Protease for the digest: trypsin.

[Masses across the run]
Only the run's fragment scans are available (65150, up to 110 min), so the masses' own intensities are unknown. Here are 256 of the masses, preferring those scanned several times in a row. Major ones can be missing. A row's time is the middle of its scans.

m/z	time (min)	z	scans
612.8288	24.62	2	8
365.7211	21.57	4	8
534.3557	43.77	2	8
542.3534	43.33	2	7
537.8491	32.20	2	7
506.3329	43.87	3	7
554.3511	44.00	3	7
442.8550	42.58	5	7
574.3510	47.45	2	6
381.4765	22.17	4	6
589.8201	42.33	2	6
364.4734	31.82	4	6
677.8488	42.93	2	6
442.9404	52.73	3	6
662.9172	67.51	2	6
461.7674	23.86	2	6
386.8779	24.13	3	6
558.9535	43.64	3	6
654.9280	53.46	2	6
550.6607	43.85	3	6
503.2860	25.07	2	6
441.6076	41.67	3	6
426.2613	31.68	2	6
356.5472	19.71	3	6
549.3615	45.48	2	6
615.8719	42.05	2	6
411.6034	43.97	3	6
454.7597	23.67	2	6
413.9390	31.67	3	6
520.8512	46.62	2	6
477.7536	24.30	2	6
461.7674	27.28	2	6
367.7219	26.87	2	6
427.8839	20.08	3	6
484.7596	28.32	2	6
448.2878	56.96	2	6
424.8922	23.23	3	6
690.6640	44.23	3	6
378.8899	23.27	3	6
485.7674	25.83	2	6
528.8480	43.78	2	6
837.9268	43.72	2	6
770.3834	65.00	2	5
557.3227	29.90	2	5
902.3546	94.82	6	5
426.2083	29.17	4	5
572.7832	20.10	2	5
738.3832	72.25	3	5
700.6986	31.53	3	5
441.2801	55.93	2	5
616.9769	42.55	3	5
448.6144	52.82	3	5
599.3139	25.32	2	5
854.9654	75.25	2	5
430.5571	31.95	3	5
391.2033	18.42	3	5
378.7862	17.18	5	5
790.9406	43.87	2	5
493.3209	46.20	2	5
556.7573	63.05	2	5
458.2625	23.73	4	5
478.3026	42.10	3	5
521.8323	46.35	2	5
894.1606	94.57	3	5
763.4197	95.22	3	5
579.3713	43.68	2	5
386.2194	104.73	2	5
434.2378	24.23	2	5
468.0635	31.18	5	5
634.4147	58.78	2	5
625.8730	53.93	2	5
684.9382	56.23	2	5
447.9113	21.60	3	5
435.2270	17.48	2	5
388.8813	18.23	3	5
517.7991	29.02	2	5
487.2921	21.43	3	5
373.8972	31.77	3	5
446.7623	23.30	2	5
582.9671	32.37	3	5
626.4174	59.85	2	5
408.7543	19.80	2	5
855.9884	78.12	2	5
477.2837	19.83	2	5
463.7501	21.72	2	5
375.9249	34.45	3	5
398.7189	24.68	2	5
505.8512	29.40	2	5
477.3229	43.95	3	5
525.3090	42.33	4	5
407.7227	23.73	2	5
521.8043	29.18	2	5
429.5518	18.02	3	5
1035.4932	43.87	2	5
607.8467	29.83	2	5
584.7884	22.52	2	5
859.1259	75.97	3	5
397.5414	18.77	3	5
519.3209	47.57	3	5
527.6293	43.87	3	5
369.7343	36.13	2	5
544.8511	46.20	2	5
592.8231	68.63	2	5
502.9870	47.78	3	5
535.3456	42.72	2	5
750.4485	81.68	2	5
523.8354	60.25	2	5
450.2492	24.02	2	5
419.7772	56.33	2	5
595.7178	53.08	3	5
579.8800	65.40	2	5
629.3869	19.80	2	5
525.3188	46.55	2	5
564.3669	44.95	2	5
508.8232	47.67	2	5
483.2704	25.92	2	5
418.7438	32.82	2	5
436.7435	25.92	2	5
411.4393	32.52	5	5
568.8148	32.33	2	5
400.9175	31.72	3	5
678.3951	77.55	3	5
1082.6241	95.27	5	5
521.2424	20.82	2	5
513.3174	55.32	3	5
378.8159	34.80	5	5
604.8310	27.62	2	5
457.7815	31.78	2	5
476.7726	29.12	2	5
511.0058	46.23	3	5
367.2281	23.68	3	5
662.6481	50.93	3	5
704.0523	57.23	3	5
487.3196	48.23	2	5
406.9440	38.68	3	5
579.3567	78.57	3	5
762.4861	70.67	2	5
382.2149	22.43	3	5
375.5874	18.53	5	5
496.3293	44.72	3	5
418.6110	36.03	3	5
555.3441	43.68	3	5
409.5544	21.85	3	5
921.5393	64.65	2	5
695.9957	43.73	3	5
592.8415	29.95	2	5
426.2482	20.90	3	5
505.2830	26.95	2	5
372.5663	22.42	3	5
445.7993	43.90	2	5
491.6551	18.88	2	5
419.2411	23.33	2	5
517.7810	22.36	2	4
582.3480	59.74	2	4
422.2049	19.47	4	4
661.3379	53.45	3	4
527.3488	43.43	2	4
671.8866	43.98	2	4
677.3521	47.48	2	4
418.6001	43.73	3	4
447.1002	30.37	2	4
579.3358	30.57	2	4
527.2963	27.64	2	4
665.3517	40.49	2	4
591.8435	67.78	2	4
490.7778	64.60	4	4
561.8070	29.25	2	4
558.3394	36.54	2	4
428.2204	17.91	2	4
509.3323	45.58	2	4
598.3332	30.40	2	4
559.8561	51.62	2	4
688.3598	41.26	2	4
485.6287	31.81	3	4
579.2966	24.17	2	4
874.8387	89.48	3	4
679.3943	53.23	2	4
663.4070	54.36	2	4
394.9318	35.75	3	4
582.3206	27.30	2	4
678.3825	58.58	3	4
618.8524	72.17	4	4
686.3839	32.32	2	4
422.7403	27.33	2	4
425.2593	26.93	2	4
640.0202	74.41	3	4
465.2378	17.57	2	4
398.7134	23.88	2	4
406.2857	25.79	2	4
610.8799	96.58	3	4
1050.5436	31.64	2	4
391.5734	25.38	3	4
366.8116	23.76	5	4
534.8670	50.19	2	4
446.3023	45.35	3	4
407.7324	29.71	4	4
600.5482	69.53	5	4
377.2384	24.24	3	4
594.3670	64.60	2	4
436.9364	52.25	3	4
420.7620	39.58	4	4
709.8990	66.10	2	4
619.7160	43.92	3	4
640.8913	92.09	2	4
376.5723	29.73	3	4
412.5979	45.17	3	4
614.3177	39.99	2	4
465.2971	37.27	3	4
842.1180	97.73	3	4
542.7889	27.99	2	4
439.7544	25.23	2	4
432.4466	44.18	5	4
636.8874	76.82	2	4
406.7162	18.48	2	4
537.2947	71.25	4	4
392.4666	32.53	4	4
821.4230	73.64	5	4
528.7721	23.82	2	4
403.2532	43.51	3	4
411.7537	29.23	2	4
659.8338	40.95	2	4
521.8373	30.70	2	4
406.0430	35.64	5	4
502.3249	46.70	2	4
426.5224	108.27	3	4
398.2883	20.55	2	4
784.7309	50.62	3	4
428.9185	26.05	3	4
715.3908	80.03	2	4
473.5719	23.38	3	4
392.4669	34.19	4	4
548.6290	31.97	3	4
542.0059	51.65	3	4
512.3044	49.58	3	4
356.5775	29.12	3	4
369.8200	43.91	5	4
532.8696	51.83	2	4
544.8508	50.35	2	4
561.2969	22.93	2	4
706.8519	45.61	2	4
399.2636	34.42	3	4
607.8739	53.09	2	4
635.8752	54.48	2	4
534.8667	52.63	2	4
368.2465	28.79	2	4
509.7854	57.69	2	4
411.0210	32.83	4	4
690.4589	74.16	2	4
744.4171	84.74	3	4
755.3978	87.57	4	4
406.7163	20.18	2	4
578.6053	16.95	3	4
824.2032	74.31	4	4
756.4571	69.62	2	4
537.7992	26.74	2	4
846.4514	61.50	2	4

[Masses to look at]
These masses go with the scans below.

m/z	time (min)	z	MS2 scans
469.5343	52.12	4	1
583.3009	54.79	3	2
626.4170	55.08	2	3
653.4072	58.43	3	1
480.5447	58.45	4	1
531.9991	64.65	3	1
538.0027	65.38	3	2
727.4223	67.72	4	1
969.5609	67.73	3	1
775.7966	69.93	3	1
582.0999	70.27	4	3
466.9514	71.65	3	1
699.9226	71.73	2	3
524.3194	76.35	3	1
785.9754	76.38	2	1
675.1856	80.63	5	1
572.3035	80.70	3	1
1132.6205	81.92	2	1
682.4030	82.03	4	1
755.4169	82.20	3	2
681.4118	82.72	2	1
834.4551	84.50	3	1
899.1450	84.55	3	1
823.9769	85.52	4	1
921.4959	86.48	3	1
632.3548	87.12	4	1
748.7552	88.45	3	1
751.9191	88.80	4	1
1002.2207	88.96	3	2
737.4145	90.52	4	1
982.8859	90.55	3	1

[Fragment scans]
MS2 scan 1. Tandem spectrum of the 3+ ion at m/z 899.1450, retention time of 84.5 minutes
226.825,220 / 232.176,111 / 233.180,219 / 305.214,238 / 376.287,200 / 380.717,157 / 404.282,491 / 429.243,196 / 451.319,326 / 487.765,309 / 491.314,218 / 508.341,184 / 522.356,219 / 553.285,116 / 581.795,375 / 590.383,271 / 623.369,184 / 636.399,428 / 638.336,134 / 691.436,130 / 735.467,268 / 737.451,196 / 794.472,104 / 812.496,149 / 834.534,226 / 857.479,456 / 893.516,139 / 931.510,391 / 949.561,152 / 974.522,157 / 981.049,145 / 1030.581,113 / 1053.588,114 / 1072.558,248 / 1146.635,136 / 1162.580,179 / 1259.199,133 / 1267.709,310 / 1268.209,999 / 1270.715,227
What it could be:
1. (+304.21)-GIAQDAGGMGLMIAFTPHDGK(+304.21) (probable)
Fragment assignments:
- 451.319: y1
- 508.341: y2
- 623.369: y3
- 380.717: y4++
- 857.479: y5
- 429.243: y5++
- 974.522: b8
- 1162.580: b10
- 491.314: y2-NH3
- 305.214: intact tag

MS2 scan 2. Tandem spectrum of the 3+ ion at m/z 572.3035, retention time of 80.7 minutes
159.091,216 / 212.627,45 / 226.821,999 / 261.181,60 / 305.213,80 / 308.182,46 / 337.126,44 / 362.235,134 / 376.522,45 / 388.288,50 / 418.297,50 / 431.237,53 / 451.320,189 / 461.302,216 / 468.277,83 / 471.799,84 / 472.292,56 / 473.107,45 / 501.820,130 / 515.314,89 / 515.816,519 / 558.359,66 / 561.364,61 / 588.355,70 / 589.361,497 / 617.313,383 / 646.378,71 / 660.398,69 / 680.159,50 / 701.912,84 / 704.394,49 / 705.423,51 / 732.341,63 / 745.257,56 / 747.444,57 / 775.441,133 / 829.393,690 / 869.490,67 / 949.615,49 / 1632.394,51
What it could be: no reliable match
Seems to contain ions of: (+304.21)-GVQWIPDWGQAR (3+), giving y4 431.237, b2 461.302, b3 589.361, y5 617.313, y6 732.341, b4 775.441, y7 829.393

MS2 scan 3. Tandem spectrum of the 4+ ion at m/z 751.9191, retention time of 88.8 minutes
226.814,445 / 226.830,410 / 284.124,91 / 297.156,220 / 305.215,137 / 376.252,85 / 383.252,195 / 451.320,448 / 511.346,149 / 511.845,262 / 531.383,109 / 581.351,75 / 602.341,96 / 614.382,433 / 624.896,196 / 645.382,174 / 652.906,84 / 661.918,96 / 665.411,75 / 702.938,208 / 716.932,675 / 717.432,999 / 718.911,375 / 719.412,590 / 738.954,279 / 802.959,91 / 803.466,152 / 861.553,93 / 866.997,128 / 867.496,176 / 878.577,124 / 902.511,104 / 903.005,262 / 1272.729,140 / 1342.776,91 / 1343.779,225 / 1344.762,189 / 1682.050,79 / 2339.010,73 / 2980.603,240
What it could be:
1. (+304.21)-LLPHIPADQFPAQALAC(+57.02)ELYK(+304.21) as its M+1 isotope (secure)
Fragment assignments:
- 451.320: y1
- 614.382: y2
- 531.383: b2
- 383.252: b4++
- 878.577: b5
- 581.351: b8++
- 645.382: b9++
- 718.911: b10++
- 802.959: b12++
- 866.997: b13++
- 902.511: b14++
- 1272.729: b9-NH3
- 284.124: int. PAD
- 297.156: int. PAQ
- 305.215: intact tag
- 719.412: b10++ 13C
- 803.466: b12++ 13C
- 867.496: b13++ 13C
- 903.005: b14++ 13C

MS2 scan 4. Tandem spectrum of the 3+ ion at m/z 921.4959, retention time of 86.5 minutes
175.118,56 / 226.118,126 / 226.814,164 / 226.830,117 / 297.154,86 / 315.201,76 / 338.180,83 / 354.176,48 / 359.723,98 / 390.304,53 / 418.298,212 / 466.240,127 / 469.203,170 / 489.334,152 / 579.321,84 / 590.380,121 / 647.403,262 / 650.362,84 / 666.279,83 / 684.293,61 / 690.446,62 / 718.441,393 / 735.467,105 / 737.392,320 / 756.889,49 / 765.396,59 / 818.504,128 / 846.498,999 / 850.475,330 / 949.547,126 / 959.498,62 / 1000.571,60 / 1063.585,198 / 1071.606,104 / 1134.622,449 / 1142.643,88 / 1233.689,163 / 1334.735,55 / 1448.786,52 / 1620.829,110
What it could be:
1. (+304.21)-IATGAQPGAAGDNTVANVISALQYR (secure)
Fragment assignments:
- 175.118: y1
- 338.180: y2
- 466.240: y3
- 579.321: y4
- 650.362: y5
- 737.392: y6
- 850.475: y7
- 949.547: y8
- 1063.585: y9
- 1134.622: y10
- 1233.689: y11
- 1334.735: y12
- 1448.786: y13
- 1620.829: y15
- 418.298: b1
- 489.334: b2
- 590.380: b3
- 647.403: b4
- 718.441: b5
- 846.498: b6
- 1000.571: b8
- 1071.606: b9
- 1142.643: b10
- 390.304: a1
- 690.446: a5
- 818.504: a6
- 226.118: int. QP
- 297.154: int. AQP
- 354.176: int. GAQP
- 469.203: int. PGAAGD

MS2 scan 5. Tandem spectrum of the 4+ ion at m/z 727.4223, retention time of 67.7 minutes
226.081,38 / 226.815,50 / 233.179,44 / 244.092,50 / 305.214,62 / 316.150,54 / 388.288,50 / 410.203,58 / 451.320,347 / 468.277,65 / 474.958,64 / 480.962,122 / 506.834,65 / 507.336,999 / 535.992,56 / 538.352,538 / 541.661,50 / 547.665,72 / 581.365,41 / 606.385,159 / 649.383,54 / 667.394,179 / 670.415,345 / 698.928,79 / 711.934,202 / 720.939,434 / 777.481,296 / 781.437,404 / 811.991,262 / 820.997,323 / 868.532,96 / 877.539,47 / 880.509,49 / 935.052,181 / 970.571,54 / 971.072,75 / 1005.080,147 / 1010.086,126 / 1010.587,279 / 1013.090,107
What it could be:
1. (+304.21)-YIK(+304.21)PTQTISIDASVNESK(+304.21) (secure)
Fragment assignments:
- 451.320: y1
- 538.352: y2
- 667.394: y3
- 781.437: y4
- 880.509: y5
- 468.277: b1
- 581.365: b2
- 507.336: b3++
- 606.385: b5++
- 670.415: b6++
- 720.939: b7++
- 777.481: b8++
- 820.997: b9++
- 877.539: b10++
- 935.052: b11++
- 970.571: b12++
- 649.383: y3-H2O
- 711.934: b7-H2O++
- 811.991: b9-H2O++
- 868.532: b10-H2O++
- 1005.080: b13-H2O++
- 226.081: int. NE-H2O
- 244.092: int. NE
- 316.150: int. SID
- 305.214: intact tag
- 971.072: b12++ 13C

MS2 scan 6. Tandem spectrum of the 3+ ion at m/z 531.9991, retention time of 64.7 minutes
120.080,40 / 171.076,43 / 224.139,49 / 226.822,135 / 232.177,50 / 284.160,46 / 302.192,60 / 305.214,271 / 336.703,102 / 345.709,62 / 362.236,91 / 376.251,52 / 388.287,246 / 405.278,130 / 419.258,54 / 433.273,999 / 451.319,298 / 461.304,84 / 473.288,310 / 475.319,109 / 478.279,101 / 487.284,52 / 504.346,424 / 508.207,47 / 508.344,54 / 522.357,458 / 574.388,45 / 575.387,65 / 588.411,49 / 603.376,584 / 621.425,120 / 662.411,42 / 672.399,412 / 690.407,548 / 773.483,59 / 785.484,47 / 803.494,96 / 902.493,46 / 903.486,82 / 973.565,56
What it could be: not identified

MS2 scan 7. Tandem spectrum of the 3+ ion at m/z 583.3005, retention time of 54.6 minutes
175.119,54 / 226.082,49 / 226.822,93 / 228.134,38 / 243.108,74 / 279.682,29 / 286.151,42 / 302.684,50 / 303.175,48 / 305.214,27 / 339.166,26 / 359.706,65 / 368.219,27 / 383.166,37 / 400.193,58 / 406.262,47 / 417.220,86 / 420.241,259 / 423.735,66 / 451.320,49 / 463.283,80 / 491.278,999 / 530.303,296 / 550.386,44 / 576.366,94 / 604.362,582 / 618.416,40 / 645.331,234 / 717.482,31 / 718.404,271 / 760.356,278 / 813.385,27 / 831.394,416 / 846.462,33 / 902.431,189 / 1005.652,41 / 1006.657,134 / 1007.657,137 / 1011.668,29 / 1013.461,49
What it could be:
1. (+304.21)-DALNQAADDLNQR (secure)
Fragment assignments:
- 175.119: y1
- 303.175: y2
- 417.220: y3
- 530.303: y4
- 645.331: y5
- 760.356: y6
- 831.394: y7
- 902.431: y8
- 420.241: b1
- 491.278: b2
- 604.362: b3
- 718.404: b4
- 846.462: b5
- 286.151: y2-NH3
- 400.193: y3-NH3
- 813.385: y7-H2O
- 1013.461: y9-NH3
- 463.283: a2
- 576.366: a3
- 228.134: int. LN
- 243.108: int. NQ
- 305.214: intact tag

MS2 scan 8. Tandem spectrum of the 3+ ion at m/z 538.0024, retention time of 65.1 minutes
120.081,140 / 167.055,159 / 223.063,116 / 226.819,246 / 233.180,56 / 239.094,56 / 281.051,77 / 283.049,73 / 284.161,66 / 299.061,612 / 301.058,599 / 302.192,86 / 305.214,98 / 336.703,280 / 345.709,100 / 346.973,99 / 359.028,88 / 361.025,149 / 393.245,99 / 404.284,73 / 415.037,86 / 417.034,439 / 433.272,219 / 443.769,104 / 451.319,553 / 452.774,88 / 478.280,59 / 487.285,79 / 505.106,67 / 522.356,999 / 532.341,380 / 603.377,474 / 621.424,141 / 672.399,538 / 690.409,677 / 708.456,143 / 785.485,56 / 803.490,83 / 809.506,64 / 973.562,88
What it could be:
1. (+304.21)-GAVASLTSVAK(+304.21) (secure)
Fragment assignments:
- 451.319: y1
- 522.356: y2
- 621.424: y3
- 708.456: y4
- 809.506: y5
- 433.272: b2
- 532.341: b3
- 603.377: b4
- 690.409: b5
- 803.490: b6
- 672.399: b5-H2O
- 785.485: b6-H2O
- 973.562: b8-H2O
- 305.214: intact tag

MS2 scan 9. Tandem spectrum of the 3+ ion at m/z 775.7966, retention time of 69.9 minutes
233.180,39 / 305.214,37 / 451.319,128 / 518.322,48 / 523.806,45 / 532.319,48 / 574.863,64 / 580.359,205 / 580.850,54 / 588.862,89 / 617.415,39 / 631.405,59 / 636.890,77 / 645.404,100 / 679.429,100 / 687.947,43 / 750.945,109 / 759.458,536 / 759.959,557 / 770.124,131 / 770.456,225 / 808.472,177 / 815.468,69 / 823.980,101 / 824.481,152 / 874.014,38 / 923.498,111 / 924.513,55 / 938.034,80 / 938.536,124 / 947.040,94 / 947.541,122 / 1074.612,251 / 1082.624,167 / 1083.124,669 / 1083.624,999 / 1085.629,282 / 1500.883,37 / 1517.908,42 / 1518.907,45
What it could be:
1. (+304.21)-RRPYSVILLDEVEK(+304.21) (secure)
Fragment assignments:
- 451.319: y1
- 580.359: y2
- 679.429: y3
- 808.472: y4
- 923.498: y5
- 617.415: b2
- 532.319: b6++
- 588.862: b7++
- 645.404: b8++
- 1517.908: b10
- 759.458: b10++
- 823.980: b11++
- 938.034: b13++
- 947.541: b5-NH3
- 523.806: b6-NH3++
- 636.890: b8-NH3++
- 1500.883: b10-NH3
- 750.945: b10-NH3++
- 815.468: b11-NH3++
- 770.124: prec-NH3+++
- 305.214: intact tag
- 759.959: b10++ 13C
- 770.456: prec-NH3+++ 13C
- 824.481: b11++ 13C
- 938.536: b13++ 13C
- 1518.907: b10 13C

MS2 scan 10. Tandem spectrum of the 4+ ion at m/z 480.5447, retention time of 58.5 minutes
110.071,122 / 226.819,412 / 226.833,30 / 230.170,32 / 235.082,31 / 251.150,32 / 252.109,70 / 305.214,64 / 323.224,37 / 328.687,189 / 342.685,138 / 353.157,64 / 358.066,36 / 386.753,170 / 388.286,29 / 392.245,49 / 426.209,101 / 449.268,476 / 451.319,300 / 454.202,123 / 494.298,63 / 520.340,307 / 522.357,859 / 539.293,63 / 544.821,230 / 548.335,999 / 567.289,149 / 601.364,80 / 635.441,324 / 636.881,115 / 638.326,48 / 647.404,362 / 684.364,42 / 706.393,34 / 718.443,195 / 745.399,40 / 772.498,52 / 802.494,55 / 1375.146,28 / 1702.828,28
What it could be:
1. (+304.21)-SGVVAITTNHIAK(+304.21) (secure)
Fragment assignments:
- 451.319: y1
- 522.357: y2
- 635.441: y3
- 772.498: y4
- 386.753: y4++
- 494.298: y6++
- 544.821: y7++
- 601.364: y8++
- 636.881: y9++
- 392.245: b1
- 449.268: b2
- 548.335: b3
- 647.404: b4
- 718.443: b5
- 520.340: a3
- 251.150: int. HI
- 252.109: int. NH
- 353.157: int. TNH
- 454.202: int. TTNH
- 110.071: Imm-H
- 305.214: intact tag

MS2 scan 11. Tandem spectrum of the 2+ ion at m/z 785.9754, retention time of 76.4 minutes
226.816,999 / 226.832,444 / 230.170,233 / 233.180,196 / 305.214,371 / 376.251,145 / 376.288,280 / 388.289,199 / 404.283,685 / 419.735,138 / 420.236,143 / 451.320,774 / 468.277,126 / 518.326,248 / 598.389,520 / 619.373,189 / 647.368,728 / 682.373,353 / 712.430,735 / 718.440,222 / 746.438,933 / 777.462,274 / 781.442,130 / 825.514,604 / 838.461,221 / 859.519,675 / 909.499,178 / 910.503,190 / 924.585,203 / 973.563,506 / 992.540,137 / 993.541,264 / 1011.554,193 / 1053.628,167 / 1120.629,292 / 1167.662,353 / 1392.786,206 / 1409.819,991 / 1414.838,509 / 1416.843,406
What it could be:
1. (+304.21)-VNEVLNFK(+304.21) (secure)
Fragment assignments:
- 451.320: y1
- 598.389: y2
- 712.430: y3
- 825.514: y4
- 924.585: y5
- 1053.628: y6
- 1167.662: y7
- 404.283: b1
- 518.326: b2
- 647.368: b3
- 746.438: b4
- 859.519: b5
- 973.563: b6
- 1120.629: b7
- 376.288: a1
- 619.373: a3
- 718.440: a4
- 777.462: prec-NH3++
- 305.214: intact tag

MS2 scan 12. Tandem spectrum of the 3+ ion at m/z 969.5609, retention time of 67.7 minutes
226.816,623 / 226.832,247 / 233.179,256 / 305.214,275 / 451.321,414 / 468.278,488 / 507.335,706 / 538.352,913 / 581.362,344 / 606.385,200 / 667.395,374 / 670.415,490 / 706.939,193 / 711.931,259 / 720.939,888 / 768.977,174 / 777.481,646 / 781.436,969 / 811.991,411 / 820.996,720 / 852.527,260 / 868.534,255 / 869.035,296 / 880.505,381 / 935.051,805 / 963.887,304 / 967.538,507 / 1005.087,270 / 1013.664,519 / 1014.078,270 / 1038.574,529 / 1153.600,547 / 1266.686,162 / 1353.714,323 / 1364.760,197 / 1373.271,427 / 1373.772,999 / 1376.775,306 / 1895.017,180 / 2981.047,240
The same neutral mass as scan 5, in a different charge state and at about the same time. The peaks in common include that scan's b8++, b9++, b11++, y1, y2, y3, y4 and y5.
What it could be:
1. (+304.21)-YIK(+304.21)PTQTISIDASVNESK(+304.21) (secure)
Fragment assignments:
- 451.321: y1
- 538.352: y2
- 667.395: y3
- 781.436: y4
- 880.505: y5
- 967.538: y6
- 1038.574: y7
- 1153.600: y8
- 1266.686: y9
- 1353.714: y10
- 468.278: b1
- 581.362: b2
- 1013.664: b3
- 507.335: b3++
- 606.385: b5++
- 670.415: b6++
- 720.939: b7++
- 777.481: b8++
- 820.996: b9++
- 935.051: b11++
- 1014.078: b13++
- 711.931: b7-H2O++
- 811.991: b9-H2O++
- 868.534: b10-H2O++
- 1005.087: b13-H2O++
- 963.887: prec-NH3+++
- 305.214: intact tag
- 869.035: b10-H2O++ 13C

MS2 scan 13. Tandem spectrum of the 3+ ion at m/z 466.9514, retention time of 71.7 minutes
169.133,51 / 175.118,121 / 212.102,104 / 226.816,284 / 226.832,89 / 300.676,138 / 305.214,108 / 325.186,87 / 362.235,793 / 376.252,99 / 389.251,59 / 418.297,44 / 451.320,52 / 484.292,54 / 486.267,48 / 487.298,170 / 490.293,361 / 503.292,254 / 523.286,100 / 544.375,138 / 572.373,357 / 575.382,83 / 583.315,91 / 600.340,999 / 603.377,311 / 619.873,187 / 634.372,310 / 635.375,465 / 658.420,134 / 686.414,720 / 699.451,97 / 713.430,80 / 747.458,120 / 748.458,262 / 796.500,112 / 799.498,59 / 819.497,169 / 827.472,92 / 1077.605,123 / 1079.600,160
What it could be:
1. (+304.21)-GPLNLPNLTR (secure)
Fragment assignments:
- 175.118: y1
- 389.251: y3
- 503.292: y4
- 600.340: y5
- 300.676: y5++
- 713.430: y6
- 827.472: y7
- 362.235: b1
- 572.373: b3
- 686.414: b4
- 799.498: b5
- 486.267: y4-NH3
- 583.315: y5-NH3
- 544.375: a3
- 658.420: a4
- 212.102: int. PN
- 325.186: int. PLN
- 305.214: intact tag

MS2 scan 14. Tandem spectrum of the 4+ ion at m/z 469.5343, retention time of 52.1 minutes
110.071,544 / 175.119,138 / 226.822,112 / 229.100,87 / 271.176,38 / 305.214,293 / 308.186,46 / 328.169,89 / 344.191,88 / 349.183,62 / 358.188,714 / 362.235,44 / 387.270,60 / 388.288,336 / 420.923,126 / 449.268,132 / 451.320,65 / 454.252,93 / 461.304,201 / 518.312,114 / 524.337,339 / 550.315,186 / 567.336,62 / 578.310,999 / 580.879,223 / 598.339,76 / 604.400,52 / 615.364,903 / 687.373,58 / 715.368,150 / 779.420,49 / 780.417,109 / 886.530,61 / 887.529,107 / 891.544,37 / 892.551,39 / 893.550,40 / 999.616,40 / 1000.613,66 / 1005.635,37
What it could be:
1. (+304.21)-GSEHLK(+304.21)PMVLR (secure)
Fragment assignments:
- 175.119: y1
- 387.270: y3
- 518.312: y4
- 615.364: y5
- 308.186: y5++
- 524.337: y6++
- 580.879: y7++
- 362.235: b1
- 449.268: b2
- 578.310: b3
- 715.368: b4
- 358.188: b4++
- 420.923: b6+++
- 271.176: y2-NH3
- 598.339: y5-NH3
- 349.183: b4-H2O++
- 550.315: a3
- 687.373: a4
- 229.100: int. PM
- 328.169: int. PMV
- 110.071: Imm-H
- 305.214: intact tag

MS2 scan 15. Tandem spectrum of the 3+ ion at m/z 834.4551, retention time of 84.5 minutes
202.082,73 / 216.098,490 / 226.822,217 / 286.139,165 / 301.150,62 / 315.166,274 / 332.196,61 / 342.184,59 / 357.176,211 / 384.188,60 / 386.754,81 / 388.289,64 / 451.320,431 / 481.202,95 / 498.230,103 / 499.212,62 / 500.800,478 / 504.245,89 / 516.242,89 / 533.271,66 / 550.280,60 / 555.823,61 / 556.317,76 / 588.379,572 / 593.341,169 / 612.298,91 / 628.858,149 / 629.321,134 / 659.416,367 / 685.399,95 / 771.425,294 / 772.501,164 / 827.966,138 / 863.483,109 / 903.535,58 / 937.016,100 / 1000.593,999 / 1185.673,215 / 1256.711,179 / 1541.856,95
What it could be:
1. TNVSNIFAIGDIAGQPMLAHK(+304.21) (secure)
Fragment assignments:
- 451.320: y1
- 588.379: y2
- 659.416: y3
- 772.501: y4
- 386.754: y4++
- 903.535: y5
- 1000.593: y6
- 500.800: y6++
- 1185.673: y8
- 593.341: y8++
- 1256.711: y9
- 628.858: y9++
- 685.399: y10++
- 771.425: y12++
- 827.966: y13++
- 863.483: y14++
- 937.016: y15++
- 216.098: b2
- 315.166: b3
- 516.242: b5
- 629.321: b6
- 556.317: y7-NH3++
- 384.188: b4-H2O
- 498.230: b5-H2O
- 499.212: b5-NH3
- 612.298: b6-NH3
- 202.082: int. SN
- 286.139: int. IGD
- 301.150: int. NVS
- 332.196: int. IFA
- 342.184: int. PML
- 357.176: int. AIGD
- 550.280: int. PMLAH

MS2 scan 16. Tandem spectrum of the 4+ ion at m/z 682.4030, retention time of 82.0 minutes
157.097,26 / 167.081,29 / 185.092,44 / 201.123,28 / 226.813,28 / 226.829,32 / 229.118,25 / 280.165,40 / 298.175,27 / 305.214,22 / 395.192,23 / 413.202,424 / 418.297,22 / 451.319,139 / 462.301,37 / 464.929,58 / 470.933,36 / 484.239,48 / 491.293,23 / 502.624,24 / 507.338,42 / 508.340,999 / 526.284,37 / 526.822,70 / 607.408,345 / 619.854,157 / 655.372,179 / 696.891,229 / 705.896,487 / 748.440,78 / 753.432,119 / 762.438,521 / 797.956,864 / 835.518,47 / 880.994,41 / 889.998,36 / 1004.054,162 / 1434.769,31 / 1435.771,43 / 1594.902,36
What it could be:
1. (+304.21)-WK(+304.21)EGEATLAPSLDLVGK(+304.21) (secure)
Fragment assignments:
- 451.319: y1
- 508.340: y2
- 607.408: y3
- 835.518: y5
- 491.293: b1
- 462.301: b2++
- 526.822: b3++
- 619.854: b5++
- 655.372: b6++
- 705.896: b7++
- 762.438: b8++
- 1594.902: b9
- 797.956: b9++
- 889.998: b11++
- 1004.054: b13++
- 696.891: b7-H2O++
- 753.432: b8-H2O++
- 880.994: b11-H2O++
- 157.097: int. VG
- 167.081: int. PS-H2O
- 185.092: int. PS
- 201.123: int. SL
- 229.118: int. LD
- 280.165: int. PSL-H2O
- 298.175: int. PSL
- 413.202: int. PSLD
- 526.284: int. PSLDL
- 305.214: intact tag

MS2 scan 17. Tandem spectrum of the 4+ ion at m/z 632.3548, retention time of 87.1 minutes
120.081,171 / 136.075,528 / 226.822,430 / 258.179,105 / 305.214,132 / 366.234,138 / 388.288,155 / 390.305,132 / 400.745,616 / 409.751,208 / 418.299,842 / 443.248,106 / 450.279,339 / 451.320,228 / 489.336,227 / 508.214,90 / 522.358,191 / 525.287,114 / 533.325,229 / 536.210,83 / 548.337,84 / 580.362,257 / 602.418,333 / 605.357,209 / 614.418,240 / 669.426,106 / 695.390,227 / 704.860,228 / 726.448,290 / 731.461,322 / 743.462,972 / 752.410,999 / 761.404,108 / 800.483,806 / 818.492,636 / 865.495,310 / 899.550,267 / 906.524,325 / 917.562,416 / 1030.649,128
What it could be:
1. (+304.21)-IPVEYVLFPDEGHGFAK(+304.21) (secure)
Fragment assignments:
- 451.320: y1
- 522.358: y2
- 669.426: y3
- 726.448: y4
- 525.287: y7++
- 704.860: y10++
- 761.404: y11++
- 418.299: b1
- 614.418: b3
- 743.462: b4
- 906.524: b5
- 390.305: a1
- 536.210: int. PDEGH
- 120.081: Imm-F
- 136.075: Imm-Y
- 305.214: intact tag

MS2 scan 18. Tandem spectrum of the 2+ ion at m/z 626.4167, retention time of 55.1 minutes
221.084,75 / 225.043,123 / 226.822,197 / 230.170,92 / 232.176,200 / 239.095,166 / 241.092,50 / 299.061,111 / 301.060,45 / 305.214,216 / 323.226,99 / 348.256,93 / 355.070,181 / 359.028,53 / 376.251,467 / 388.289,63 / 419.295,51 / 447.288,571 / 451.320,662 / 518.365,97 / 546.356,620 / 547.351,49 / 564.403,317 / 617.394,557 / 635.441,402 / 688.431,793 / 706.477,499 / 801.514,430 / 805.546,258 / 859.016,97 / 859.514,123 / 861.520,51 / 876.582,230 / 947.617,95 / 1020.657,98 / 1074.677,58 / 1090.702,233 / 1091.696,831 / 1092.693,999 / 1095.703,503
What it could be:
1. (+304.21)-AAVAAIK(+304.21) (secure)
Fragment assignments:
- 451.320: y1
- 564.403: y2
- 635.441: y3
- 706.477: y4
- 805.546: y5
- 876.582: y6
- 376.251: b1
- 447.288: b2
- 546.356: b3
- 617.394: b4
- 688.431: b5
- 801.514: b6
- 348.256: a1
- 419.295: a2
- 518.365: a3
- 305.214: intact tag

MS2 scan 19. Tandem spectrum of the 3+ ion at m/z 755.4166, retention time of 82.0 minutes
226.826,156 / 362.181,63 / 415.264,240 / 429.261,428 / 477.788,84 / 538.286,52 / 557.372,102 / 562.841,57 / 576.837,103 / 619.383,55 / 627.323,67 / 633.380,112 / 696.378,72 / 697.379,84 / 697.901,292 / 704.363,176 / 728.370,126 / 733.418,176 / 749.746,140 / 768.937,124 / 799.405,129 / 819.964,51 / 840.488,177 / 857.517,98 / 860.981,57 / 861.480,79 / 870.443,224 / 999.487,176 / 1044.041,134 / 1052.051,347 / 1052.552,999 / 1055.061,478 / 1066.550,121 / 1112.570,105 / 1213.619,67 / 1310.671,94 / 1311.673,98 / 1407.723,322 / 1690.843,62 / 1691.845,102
What it could be:
1. (+304.21)-LRPGEPPTLEAATTFFGR (secure)
Fragment assignments:
- 627.323: y5
- 728.370: y6
- 799.405: y7
- 870.443: y8
- 999.487: y9
- 1112.570: y10
- 1213.619: y11
- 1310.671: y12
- 1407.723: y13
- 704.363: y13++
- 1690.843: y16
- 857.517: b5
- 429.261: b5++
- 477.788: b6++
- 576.837: b8++
- 633.380: b9++
- 697.901: b10++
- 733.418: b11++
- 768.937: b12++
- 362.181: y3-NH3
- 557.372: b2-NH3
- 840.488: b5-NH3
- 860.981: b14-H2O++
- 749.746: prec-NH3+++
- 538.286: int. PPTLE
- 861.480: b14-H2O++ 13C
- 1311.673: y12 13C
- 1691.845: y16 13C

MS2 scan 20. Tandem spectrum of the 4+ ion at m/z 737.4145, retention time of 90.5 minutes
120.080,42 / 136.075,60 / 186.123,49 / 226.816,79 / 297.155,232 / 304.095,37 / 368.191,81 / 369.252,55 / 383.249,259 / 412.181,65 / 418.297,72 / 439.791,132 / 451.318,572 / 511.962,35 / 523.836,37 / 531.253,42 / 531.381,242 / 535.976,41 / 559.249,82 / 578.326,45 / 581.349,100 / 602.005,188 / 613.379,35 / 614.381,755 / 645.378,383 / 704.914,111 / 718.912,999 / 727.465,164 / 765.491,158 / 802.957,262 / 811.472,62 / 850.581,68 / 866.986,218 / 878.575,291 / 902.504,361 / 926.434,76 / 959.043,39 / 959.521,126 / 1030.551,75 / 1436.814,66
What it could be:
1. (+304.21)-LLPHIPADQFPAQALACELYK(+304.21) (secure)
Fragment assignments:
- 451.318: y1
- 614.381: y2
- 727.465: y3
- 959.521: y5
- 1030.551: y6
- 418.297: b1
- 531.381: b2
- 765.491: b4
- 383.249: b4++
- 878.575: b5
- 439.791: b5++
- 523.836: b7++
- 581.349: b8++
- 645.378: b9++
- 1436.814: b10
- 718.912: b10++
- 802.957: b12++
- 866.986: b13++
- 902.504: b14++
- 959.043: b15++
- 850.581: a5
- 297.155: int. PAQ
- 304.095: int. ACE
- 368.191: int. PAQA
- 412.181: int. PADQ
- 559.249: int. PADQF
- 120.080: Imm-F
- 136.075: Imm-Y

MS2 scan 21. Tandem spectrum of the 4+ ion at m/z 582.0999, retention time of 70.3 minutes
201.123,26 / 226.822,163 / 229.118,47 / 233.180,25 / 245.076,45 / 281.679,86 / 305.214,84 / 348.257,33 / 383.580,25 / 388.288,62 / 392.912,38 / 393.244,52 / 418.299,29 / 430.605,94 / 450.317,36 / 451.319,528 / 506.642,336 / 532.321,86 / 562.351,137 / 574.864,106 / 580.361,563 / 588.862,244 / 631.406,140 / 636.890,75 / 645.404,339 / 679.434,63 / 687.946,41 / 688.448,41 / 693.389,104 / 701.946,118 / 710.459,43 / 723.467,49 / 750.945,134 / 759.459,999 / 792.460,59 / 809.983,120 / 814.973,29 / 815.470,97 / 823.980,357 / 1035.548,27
The same neutral mass as scan 9, at another charge and at about the same time. The peaks in common include scan 9's b6++, b7++, b8++, b10++, b11++, y1, y2 and y3.
What it could be:
1. (+304.21)-RRPYSVILLDEVEK(+304.21) (secure)
Fragment assignments:
- 451.319: y1
- 580.361: y2
- 679.434: y3
- 532.321: b6++
- 588.862: b7++
- 392.912: b7+++
- 645.404: b8++
- 430.605: b8+++
- 701.946: b9++
- 759.459: b10++
- 506.642: b10+++
- 823.980: b11++
- 562.351: y2-H2O
- 281.679: y2-H2O++
- 636.890: b8-NH3++
- 750.945: b10-NH3++
- 814.973: b11-H2O++
- 815.470: b11-NH3++
- 201.123: int. LD-CO
- 229.118: int. LD
- 245.076: int. DE
- 305.214: intact tag
- 393.244: b7+++ 13C

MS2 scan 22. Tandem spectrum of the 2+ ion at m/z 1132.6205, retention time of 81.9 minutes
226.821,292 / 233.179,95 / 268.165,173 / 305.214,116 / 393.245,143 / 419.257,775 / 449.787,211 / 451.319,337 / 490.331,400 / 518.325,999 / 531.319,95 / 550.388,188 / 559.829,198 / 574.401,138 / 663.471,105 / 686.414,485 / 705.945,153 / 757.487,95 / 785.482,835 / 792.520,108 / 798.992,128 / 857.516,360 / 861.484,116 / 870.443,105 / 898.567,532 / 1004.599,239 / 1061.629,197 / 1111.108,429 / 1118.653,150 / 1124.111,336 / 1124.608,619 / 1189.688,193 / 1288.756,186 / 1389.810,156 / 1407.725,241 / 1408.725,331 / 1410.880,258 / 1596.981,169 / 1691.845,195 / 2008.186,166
Same neutral mass as scan 19, in a different charge state and at about the same time. The peaks in common include that scan's b5, y8 and y13.
What it could be:
1. (+304.21)-LRPGEPPTLEAATTFFGR (uncertain)
Fragment assignments:
- 870.443: y8
- 1407.725: y13
- 574.401: b2
- 857.516: b5
- 861.484: b14-NH3++
- 1124.111: prec-NH3++
- 305.214: intact tag
- 1124.608: prec-NH3++ 13C
- 1408.725: y13 13C

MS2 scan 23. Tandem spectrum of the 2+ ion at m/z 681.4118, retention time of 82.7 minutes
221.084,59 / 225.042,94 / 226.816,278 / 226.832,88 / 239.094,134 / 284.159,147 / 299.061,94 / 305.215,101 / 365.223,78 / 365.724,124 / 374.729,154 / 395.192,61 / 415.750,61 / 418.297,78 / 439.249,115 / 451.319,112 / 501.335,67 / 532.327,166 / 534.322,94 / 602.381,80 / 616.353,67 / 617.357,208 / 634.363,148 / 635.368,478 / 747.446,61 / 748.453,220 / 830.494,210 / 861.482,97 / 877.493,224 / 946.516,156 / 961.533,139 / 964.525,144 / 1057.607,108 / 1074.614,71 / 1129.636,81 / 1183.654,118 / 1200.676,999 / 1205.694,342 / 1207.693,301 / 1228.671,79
What it could be:
1. (+304.21)-PVTVEMILR (favoured)
Fragment assignments:
- 532.327: y4
- 861.482: y7
- 501.335: b2
- 602.381: b3
- 830.494: b5
- 961.533: b6
- 1074.614: b7
- 305.215: intact tag

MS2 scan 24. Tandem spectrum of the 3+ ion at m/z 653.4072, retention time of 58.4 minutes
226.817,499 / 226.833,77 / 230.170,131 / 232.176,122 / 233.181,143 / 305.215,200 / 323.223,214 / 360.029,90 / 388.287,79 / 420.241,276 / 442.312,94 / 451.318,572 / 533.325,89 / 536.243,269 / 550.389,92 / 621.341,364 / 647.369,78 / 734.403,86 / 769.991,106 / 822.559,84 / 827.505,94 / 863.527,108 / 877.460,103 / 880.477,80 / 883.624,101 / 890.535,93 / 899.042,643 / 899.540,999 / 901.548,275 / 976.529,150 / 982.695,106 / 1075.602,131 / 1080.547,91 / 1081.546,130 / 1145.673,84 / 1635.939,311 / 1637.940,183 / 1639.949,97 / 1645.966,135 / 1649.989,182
What it could be:
1. (+304.21)-DLEINSVK(+304.21)K(+304.21) (secure)
Fragment assignments:
- 451.318: y1
- 883.624: y2
- 442.312: y2++
- 982.695: y3
- 769.991: y8++
- 420.241: b1
- 533.325: b2
- 976.529: b6
- 1075.602: b7
- 305.215: intact tag

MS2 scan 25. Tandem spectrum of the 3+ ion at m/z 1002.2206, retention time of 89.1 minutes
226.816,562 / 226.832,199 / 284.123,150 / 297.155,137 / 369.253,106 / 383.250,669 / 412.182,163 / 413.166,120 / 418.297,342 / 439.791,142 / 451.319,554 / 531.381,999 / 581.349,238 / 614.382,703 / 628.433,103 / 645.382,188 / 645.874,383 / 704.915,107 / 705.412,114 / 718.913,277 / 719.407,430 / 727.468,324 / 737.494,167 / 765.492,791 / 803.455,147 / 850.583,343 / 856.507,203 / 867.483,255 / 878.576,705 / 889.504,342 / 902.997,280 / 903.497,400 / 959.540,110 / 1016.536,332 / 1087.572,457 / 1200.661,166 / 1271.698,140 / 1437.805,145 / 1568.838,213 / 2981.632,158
Against scan 20, this peptide measures about 58.01 Da heavier. The peaks in common include that scan's b4, b4++, b5, b5++, b8++, y1, y2 and y3.
What it could be:
1. (+304.21)-LLPHIPADQ(+0.98)FPAQALAC(+57.02)ELYK(+304.21) (probable)
Fragment assignments:
- 451.319: y1
- 614.382: y2
- 727.468: y3
- 856.507: y4
- 1016.536: y5
- 1087.572: y6
- 1200.661: y7
- 1271.698: y8
- 418.297: b1
- 531.381: b2
- 628.433: b3
- 765.492: b4
- 383.250: b4++
- 878.576: b5
- 439.791: b5++
- 581.349: b8++
- 645.874: b9++
- 1437.805: b10
- 719.407: b10++
- 803.455: b12++
- 867.483: b13++
- 902.997: b14++
- 959.540: b15++
- 737.494: a4
- 850.583: a5
- 284.123: int. PAD
- 297.155: int. PAQ
- 413.166: int. PADQ(+0.98)
- 903.497: b14++ 13C

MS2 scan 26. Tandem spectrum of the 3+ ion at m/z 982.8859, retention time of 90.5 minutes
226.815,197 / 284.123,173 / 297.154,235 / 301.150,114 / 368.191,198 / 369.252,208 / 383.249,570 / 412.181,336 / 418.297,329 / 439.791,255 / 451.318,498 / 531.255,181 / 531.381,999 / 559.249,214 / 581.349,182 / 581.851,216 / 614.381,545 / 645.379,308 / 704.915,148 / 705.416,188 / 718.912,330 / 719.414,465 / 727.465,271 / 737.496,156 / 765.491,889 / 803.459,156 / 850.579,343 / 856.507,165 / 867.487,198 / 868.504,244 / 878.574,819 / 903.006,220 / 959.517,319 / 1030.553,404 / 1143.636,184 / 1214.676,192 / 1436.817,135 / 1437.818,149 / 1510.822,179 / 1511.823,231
Same neutral mass as scan 20, at another charge and at about the same time. Shared peaks include that scan's b9++, b10, b10++, y1, y2, y3, y5 and y6.
What it could be:
1. (+304.21)-LLPHIPADQFPAQALACELYK(+304.21) (secure)
Fragment assignments:
- 451.318: y1
- 614.381: y2
- 727.465: y3
- 856.507: y4
- 959.517: y5
- 1030.553: y6
- 1143.636: y7
- 1214.676: y8
- 1510.822: y11
- 418.297: b1
- 531.381: b2
- 765.491: b4
- 383.249: b4++
- 878.574: b5
- 439.791: b5++
- 581.349: b8++
- 645.379: b9++
- 1436.817: b10
- 718.912: b10++
- 737.496: a4
- 850.579: a5
- 284.123: int. PAD
- 297.154: int. PAQ
- 368.191: int. PAQA
- 412.181: int. PADQ
- 559.249: int. PADQF
- 581.851: b8++ 13C
- 719.414: b10++ 13C
- 1437.818: b10 13C
- 1511.823: y11 13C

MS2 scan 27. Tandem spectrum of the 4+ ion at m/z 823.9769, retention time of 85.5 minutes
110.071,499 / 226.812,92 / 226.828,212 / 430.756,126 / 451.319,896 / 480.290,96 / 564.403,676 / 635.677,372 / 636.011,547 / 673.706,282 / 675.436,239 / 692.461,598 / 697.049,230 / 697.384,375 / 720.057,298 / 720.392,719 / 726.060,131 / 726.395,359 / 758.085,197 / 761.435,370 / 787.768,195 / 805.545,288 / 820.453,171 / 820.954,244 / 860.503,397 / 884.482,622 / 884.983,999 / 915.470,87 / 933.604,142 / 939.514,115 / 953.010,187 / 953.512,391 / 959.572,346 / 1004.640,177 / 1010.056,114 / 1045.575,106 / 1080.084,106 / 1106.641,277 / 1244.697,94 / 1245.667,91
What it could be:
1. (+304.21)-IDEVVVFHPLGEQHIASIAQIQLK(+304.21) (secure)
Fragment assignments:
- 451.319: y1
- 564.403: y2
- 692.461: y3
- 805.545: y4
- 933.604: y5
- 1004.640: y6
- 761.435: b4
- 860.503: b5
- 959.572: b6
- 1106.641: b7
- 820.453: b12++
- 884.482: b13++
- 953.010: b14++
- 635.677: b14+++
- 697.049: b16+++
- 726.060: b17+++
- 675.436: y3-NH3
- 1080.084: b17-NH3++
- 110.071: Imm-H
- 636.011: b14+++ 13C
- 697.384: b16+++ 13C
- 820.954: b12++ 13C
- 884.983: b13++ 13C
- 953.512: b14++ 13C

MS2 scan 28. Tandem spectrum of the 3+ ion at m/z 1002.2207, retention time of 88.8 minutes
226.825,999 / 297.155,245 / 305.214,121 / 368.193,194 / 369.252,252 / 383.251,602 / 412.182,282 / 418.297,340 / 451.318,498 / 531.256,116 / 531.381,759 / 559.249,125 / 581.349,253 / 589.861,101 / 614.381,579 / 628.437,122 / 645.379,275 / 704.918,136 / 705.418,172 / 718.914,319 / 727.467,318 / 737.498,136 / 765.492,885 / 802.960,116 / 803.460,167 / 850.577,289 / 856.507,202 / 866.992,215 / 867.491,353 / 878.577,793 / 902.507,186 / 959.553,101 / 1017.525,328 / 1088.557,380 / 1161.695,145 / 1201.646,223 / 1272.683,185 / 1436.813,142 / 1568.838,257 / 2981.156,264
What it could be: no reliable match

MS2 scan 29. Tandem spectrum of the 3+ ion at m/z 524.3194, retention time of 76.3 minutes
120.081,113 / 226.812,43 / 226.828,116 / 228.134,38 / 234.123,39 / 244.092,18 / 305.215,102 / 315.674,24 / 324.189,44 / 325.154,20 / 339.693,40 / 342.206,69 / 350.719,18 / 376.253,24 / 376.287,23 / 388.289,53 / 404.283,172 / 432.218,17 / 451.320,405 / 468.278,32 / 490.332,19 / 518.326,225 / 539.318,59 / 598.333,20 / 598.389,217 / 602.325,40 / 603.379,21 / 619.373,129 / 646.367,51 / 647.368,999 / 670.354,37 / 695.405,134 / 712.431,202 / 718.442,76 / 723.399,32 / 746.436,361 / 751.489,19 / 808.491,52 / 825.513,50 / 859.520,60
Same neutral mass as scan 11, at another charge and at about the same time. The peaks in common include that scan's b2, b3, b4, b5, y1, y2, y3 and y4.
What it could be:
1. (+304.21)-VNEVLNFK(+304.21) (secure)
Fragment assignments:
- 451.320: y1
- 598.389: y2
- 712.431: y3
- 825.513: y4
- 404.283: b1
- 518.326: b2
- 647.368: b3
- 746.436: b4
- 859.520: b5
- 695.405: y3-NH3
- 808.491: y4-NH3
- 376.287: a1
- 490.332: a2
- 619.373: a3
- 718.442: a4
- 228.134: int. LN
- 244.092: int. NE
- 120.081: Imm-F
- 305.215: intact tag

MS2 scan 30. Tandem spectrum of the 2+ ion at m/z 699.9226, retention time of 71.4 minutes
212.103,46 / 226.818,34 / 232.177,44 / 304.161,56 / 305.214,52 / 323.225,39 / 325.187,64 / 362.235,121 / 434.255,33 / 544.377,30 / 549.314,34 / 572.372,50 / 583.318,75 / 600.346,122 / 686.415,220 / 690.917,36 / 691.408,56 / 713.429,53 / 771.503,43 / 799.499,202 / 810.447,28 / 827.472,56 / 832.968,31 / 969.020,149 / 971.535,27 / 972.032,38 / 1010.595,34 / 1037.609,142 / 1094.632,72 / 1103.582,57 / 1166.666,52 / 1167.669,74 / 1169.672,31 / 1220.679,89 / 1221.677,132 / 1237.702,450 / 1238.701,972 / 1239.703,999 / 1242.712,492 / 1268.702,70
The same neutral mass as scan 13, in a different charge state and at about the same time. Shared peaks include that scan's b1, b3, b4, b5, y5, y6 and y7.
What it could be:
1. (+304.21)-GPLNLPNLTR (secure)
Fragment assignments:
- 600.346: y5
- 713.429: y6
- 827.472: y7
- 1037.609: y9
- 362.235: b1
- 572.372: b3
- 686.415: b4
- 799.499: b5
- 1010.595: b7
- 583.318: y5-NH3
- 810.447: y7-NH3
- 544.377: a3
- 771.503: a5
- 690.917: prec-H2O++
- 691.408: prec-NH3++
- 325.187: int. PLN
- 305.214: intact tag

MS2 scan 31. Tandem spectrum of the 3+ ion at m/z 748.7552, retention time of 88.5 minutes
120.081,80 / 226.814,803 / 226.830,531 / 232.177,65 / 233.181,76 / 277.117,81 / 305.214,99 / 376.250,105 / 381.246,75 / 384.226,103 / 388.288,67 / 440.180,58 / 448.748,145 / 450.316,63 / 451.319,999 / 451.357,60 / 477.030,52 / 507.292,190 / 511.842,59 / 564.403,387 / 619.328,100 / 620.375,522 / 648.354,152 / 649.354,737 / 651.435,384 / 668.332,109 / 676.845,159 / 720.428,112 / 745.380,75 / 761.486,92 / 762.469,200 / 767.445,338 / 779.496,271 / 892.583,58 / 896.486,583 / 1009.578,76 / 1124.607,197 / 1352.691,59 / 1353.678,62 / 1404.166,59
What it could be:
1. (+304.21)-AMLFELDNNIQSLK(+304.21) (secure)
Fragment assignments:
- 451.319: y1
- 564.403: y2
- 651.435: y3
- 779.496: y4
- 892.583: y5
- 376.250: b1
- 507.292: b2
- 620.375: b3
- 767.445: b4
- 896.486: b5
- 1009.578: b6
- 1124.607: b7
- 1352.691: b9
- 761.486: y4-H2O
- 762.469: y4-NH3
- 381.246: y4-H2O++
- 277.117: int. FE
- 120.081: Imm-F
- 305.214: intact tag

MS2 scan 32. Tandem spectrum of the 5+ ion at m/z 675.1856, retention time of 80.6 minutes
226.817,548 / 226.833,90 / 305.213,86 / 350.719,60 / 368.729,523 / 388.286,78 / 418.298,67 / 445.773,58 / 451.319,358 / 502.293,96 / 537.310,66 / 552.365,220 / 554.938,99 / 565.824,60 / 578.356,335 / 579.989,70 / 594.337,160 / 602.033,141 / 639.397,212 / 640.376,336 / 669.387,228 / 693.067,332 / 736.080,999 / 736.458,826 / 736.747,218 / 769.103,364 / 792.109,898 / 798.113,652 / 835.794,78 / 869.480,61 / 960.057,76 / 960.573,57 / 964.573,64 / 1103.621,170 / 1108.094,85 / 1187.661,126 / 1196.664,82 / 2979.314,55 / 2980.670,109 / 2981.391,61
What it could be:
1. (+304.21)-VRDALEAAGLK(+304.21)ADSAEVSMIPSTK(+304.21) (secure)
Fragment assignments:
- 451.319: y1
- 552.365: y2
- 639.397: y3
- 368.729: y4++
- 565.824: b8++
- 1187.661: b9
- 594.337: b9++
- 578.356: b11+++
- 602.033: b12+++
- 960.057: b13++
- 640.376: b13+++
- 669.387: b14+++
- 693.067: b15+++
- 1103.621: b16++
- 736.080: b16+++
- 769.103: b17+++
- 1196.664: b18++
- 798.113: b18+++
- 305.213: intact tag

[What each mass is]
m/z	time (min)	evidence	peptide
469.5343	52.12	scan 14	(+304.21)-GSEHLK(+304.21)PMVLR
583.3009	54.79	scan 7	(+304.21)-DALNQAADDLNQR
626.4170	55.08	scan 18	(+304.21)-AAVAAIK(+304.21)
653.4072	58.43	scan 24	(+304.21)-DLEINSVK(+304.21)K(+304.21)
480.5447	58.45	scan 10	(+304.21)-SGVVAITTNHIAK(+304.21)
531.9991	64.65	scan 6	unassigned
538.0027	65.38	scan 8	(+304.21)-GAVASLTSVAK(+304.21)
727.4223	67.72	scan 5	(+304.21)-YIK(+304.21)PTQTISIDASVNESK(+304.21)
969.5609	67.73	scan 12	(+304.21)-YIK(+304.21)PTQTISIDASVNESK(+304.21)
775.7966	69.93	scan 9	(+304.21)-RRPYSVILLDEVEK(+304.21)
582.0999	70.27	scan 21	(+304.21)-RRPYSVILLDEVEK(+304.21)
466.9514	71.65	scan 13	(+304.21)-GPLNLPNLTR
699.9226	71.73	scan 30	(+304.21)-GPLNLPNLTR
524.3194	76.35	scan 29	(+304.21)-VNEVLNFK(+304.21)
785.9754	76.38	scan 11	(+304.21)-VNEVLNFK(+304.21)
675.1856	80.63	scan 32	(+304.21)-VRDALEAAGLK(+304.21)ADSAEVSMIPSTK(+304.21)
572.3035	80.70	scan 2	unassigned
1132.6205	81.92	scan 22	(+304.21)-LRPGEPPTLEAATTFFGR (uncertain)
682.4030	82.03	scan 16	(+304.21)-WK(+304.21)EGEATLAPSLDLVGK(+304.21)
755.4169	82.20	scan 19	(+304.21)-LRPGEPPTLEAATTFFGR
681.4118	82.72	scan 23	(+304.21)-PVTVEMILR (uncertain)
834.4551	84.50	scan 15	TNVSNIFAIGDIAGQPMLAHK(+304.21)
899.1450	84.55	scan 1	(+304.21)-GIAQDAGGMGLMIAFTPHDGK(+304.21)
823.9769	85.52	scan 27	(+304.21)-IDEVVVFHPLGEQHIASIAQIQLK(+304.21)
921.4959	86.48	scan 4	(+304.21)-IATGAQPGAAGDNTVANVISALQYR
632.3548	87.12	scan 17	(+304.21)-IPVEYVLFPDEGHGFAK(+304.21)
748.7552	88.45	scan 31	(+304.21)-AMLFELDNNIQSLK(+304.21)
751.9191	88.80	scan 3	(+304.21)-LLPHIPADQFPAQALAC(+57.02)ELYK(+304.21) as its M+1 isotope
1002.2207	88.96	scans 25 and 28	(+304.21)-LLPHIPADQ(+0.98)FPAQALAC(+57.02)ELYK(+304.21)
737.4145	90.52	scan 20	(+304.21)-LLPHIPADQFPAQALACELYK(+304.21)
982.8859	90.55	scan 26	(+304.21)-LLPHIPADQFPAQALACELYK(+304.21)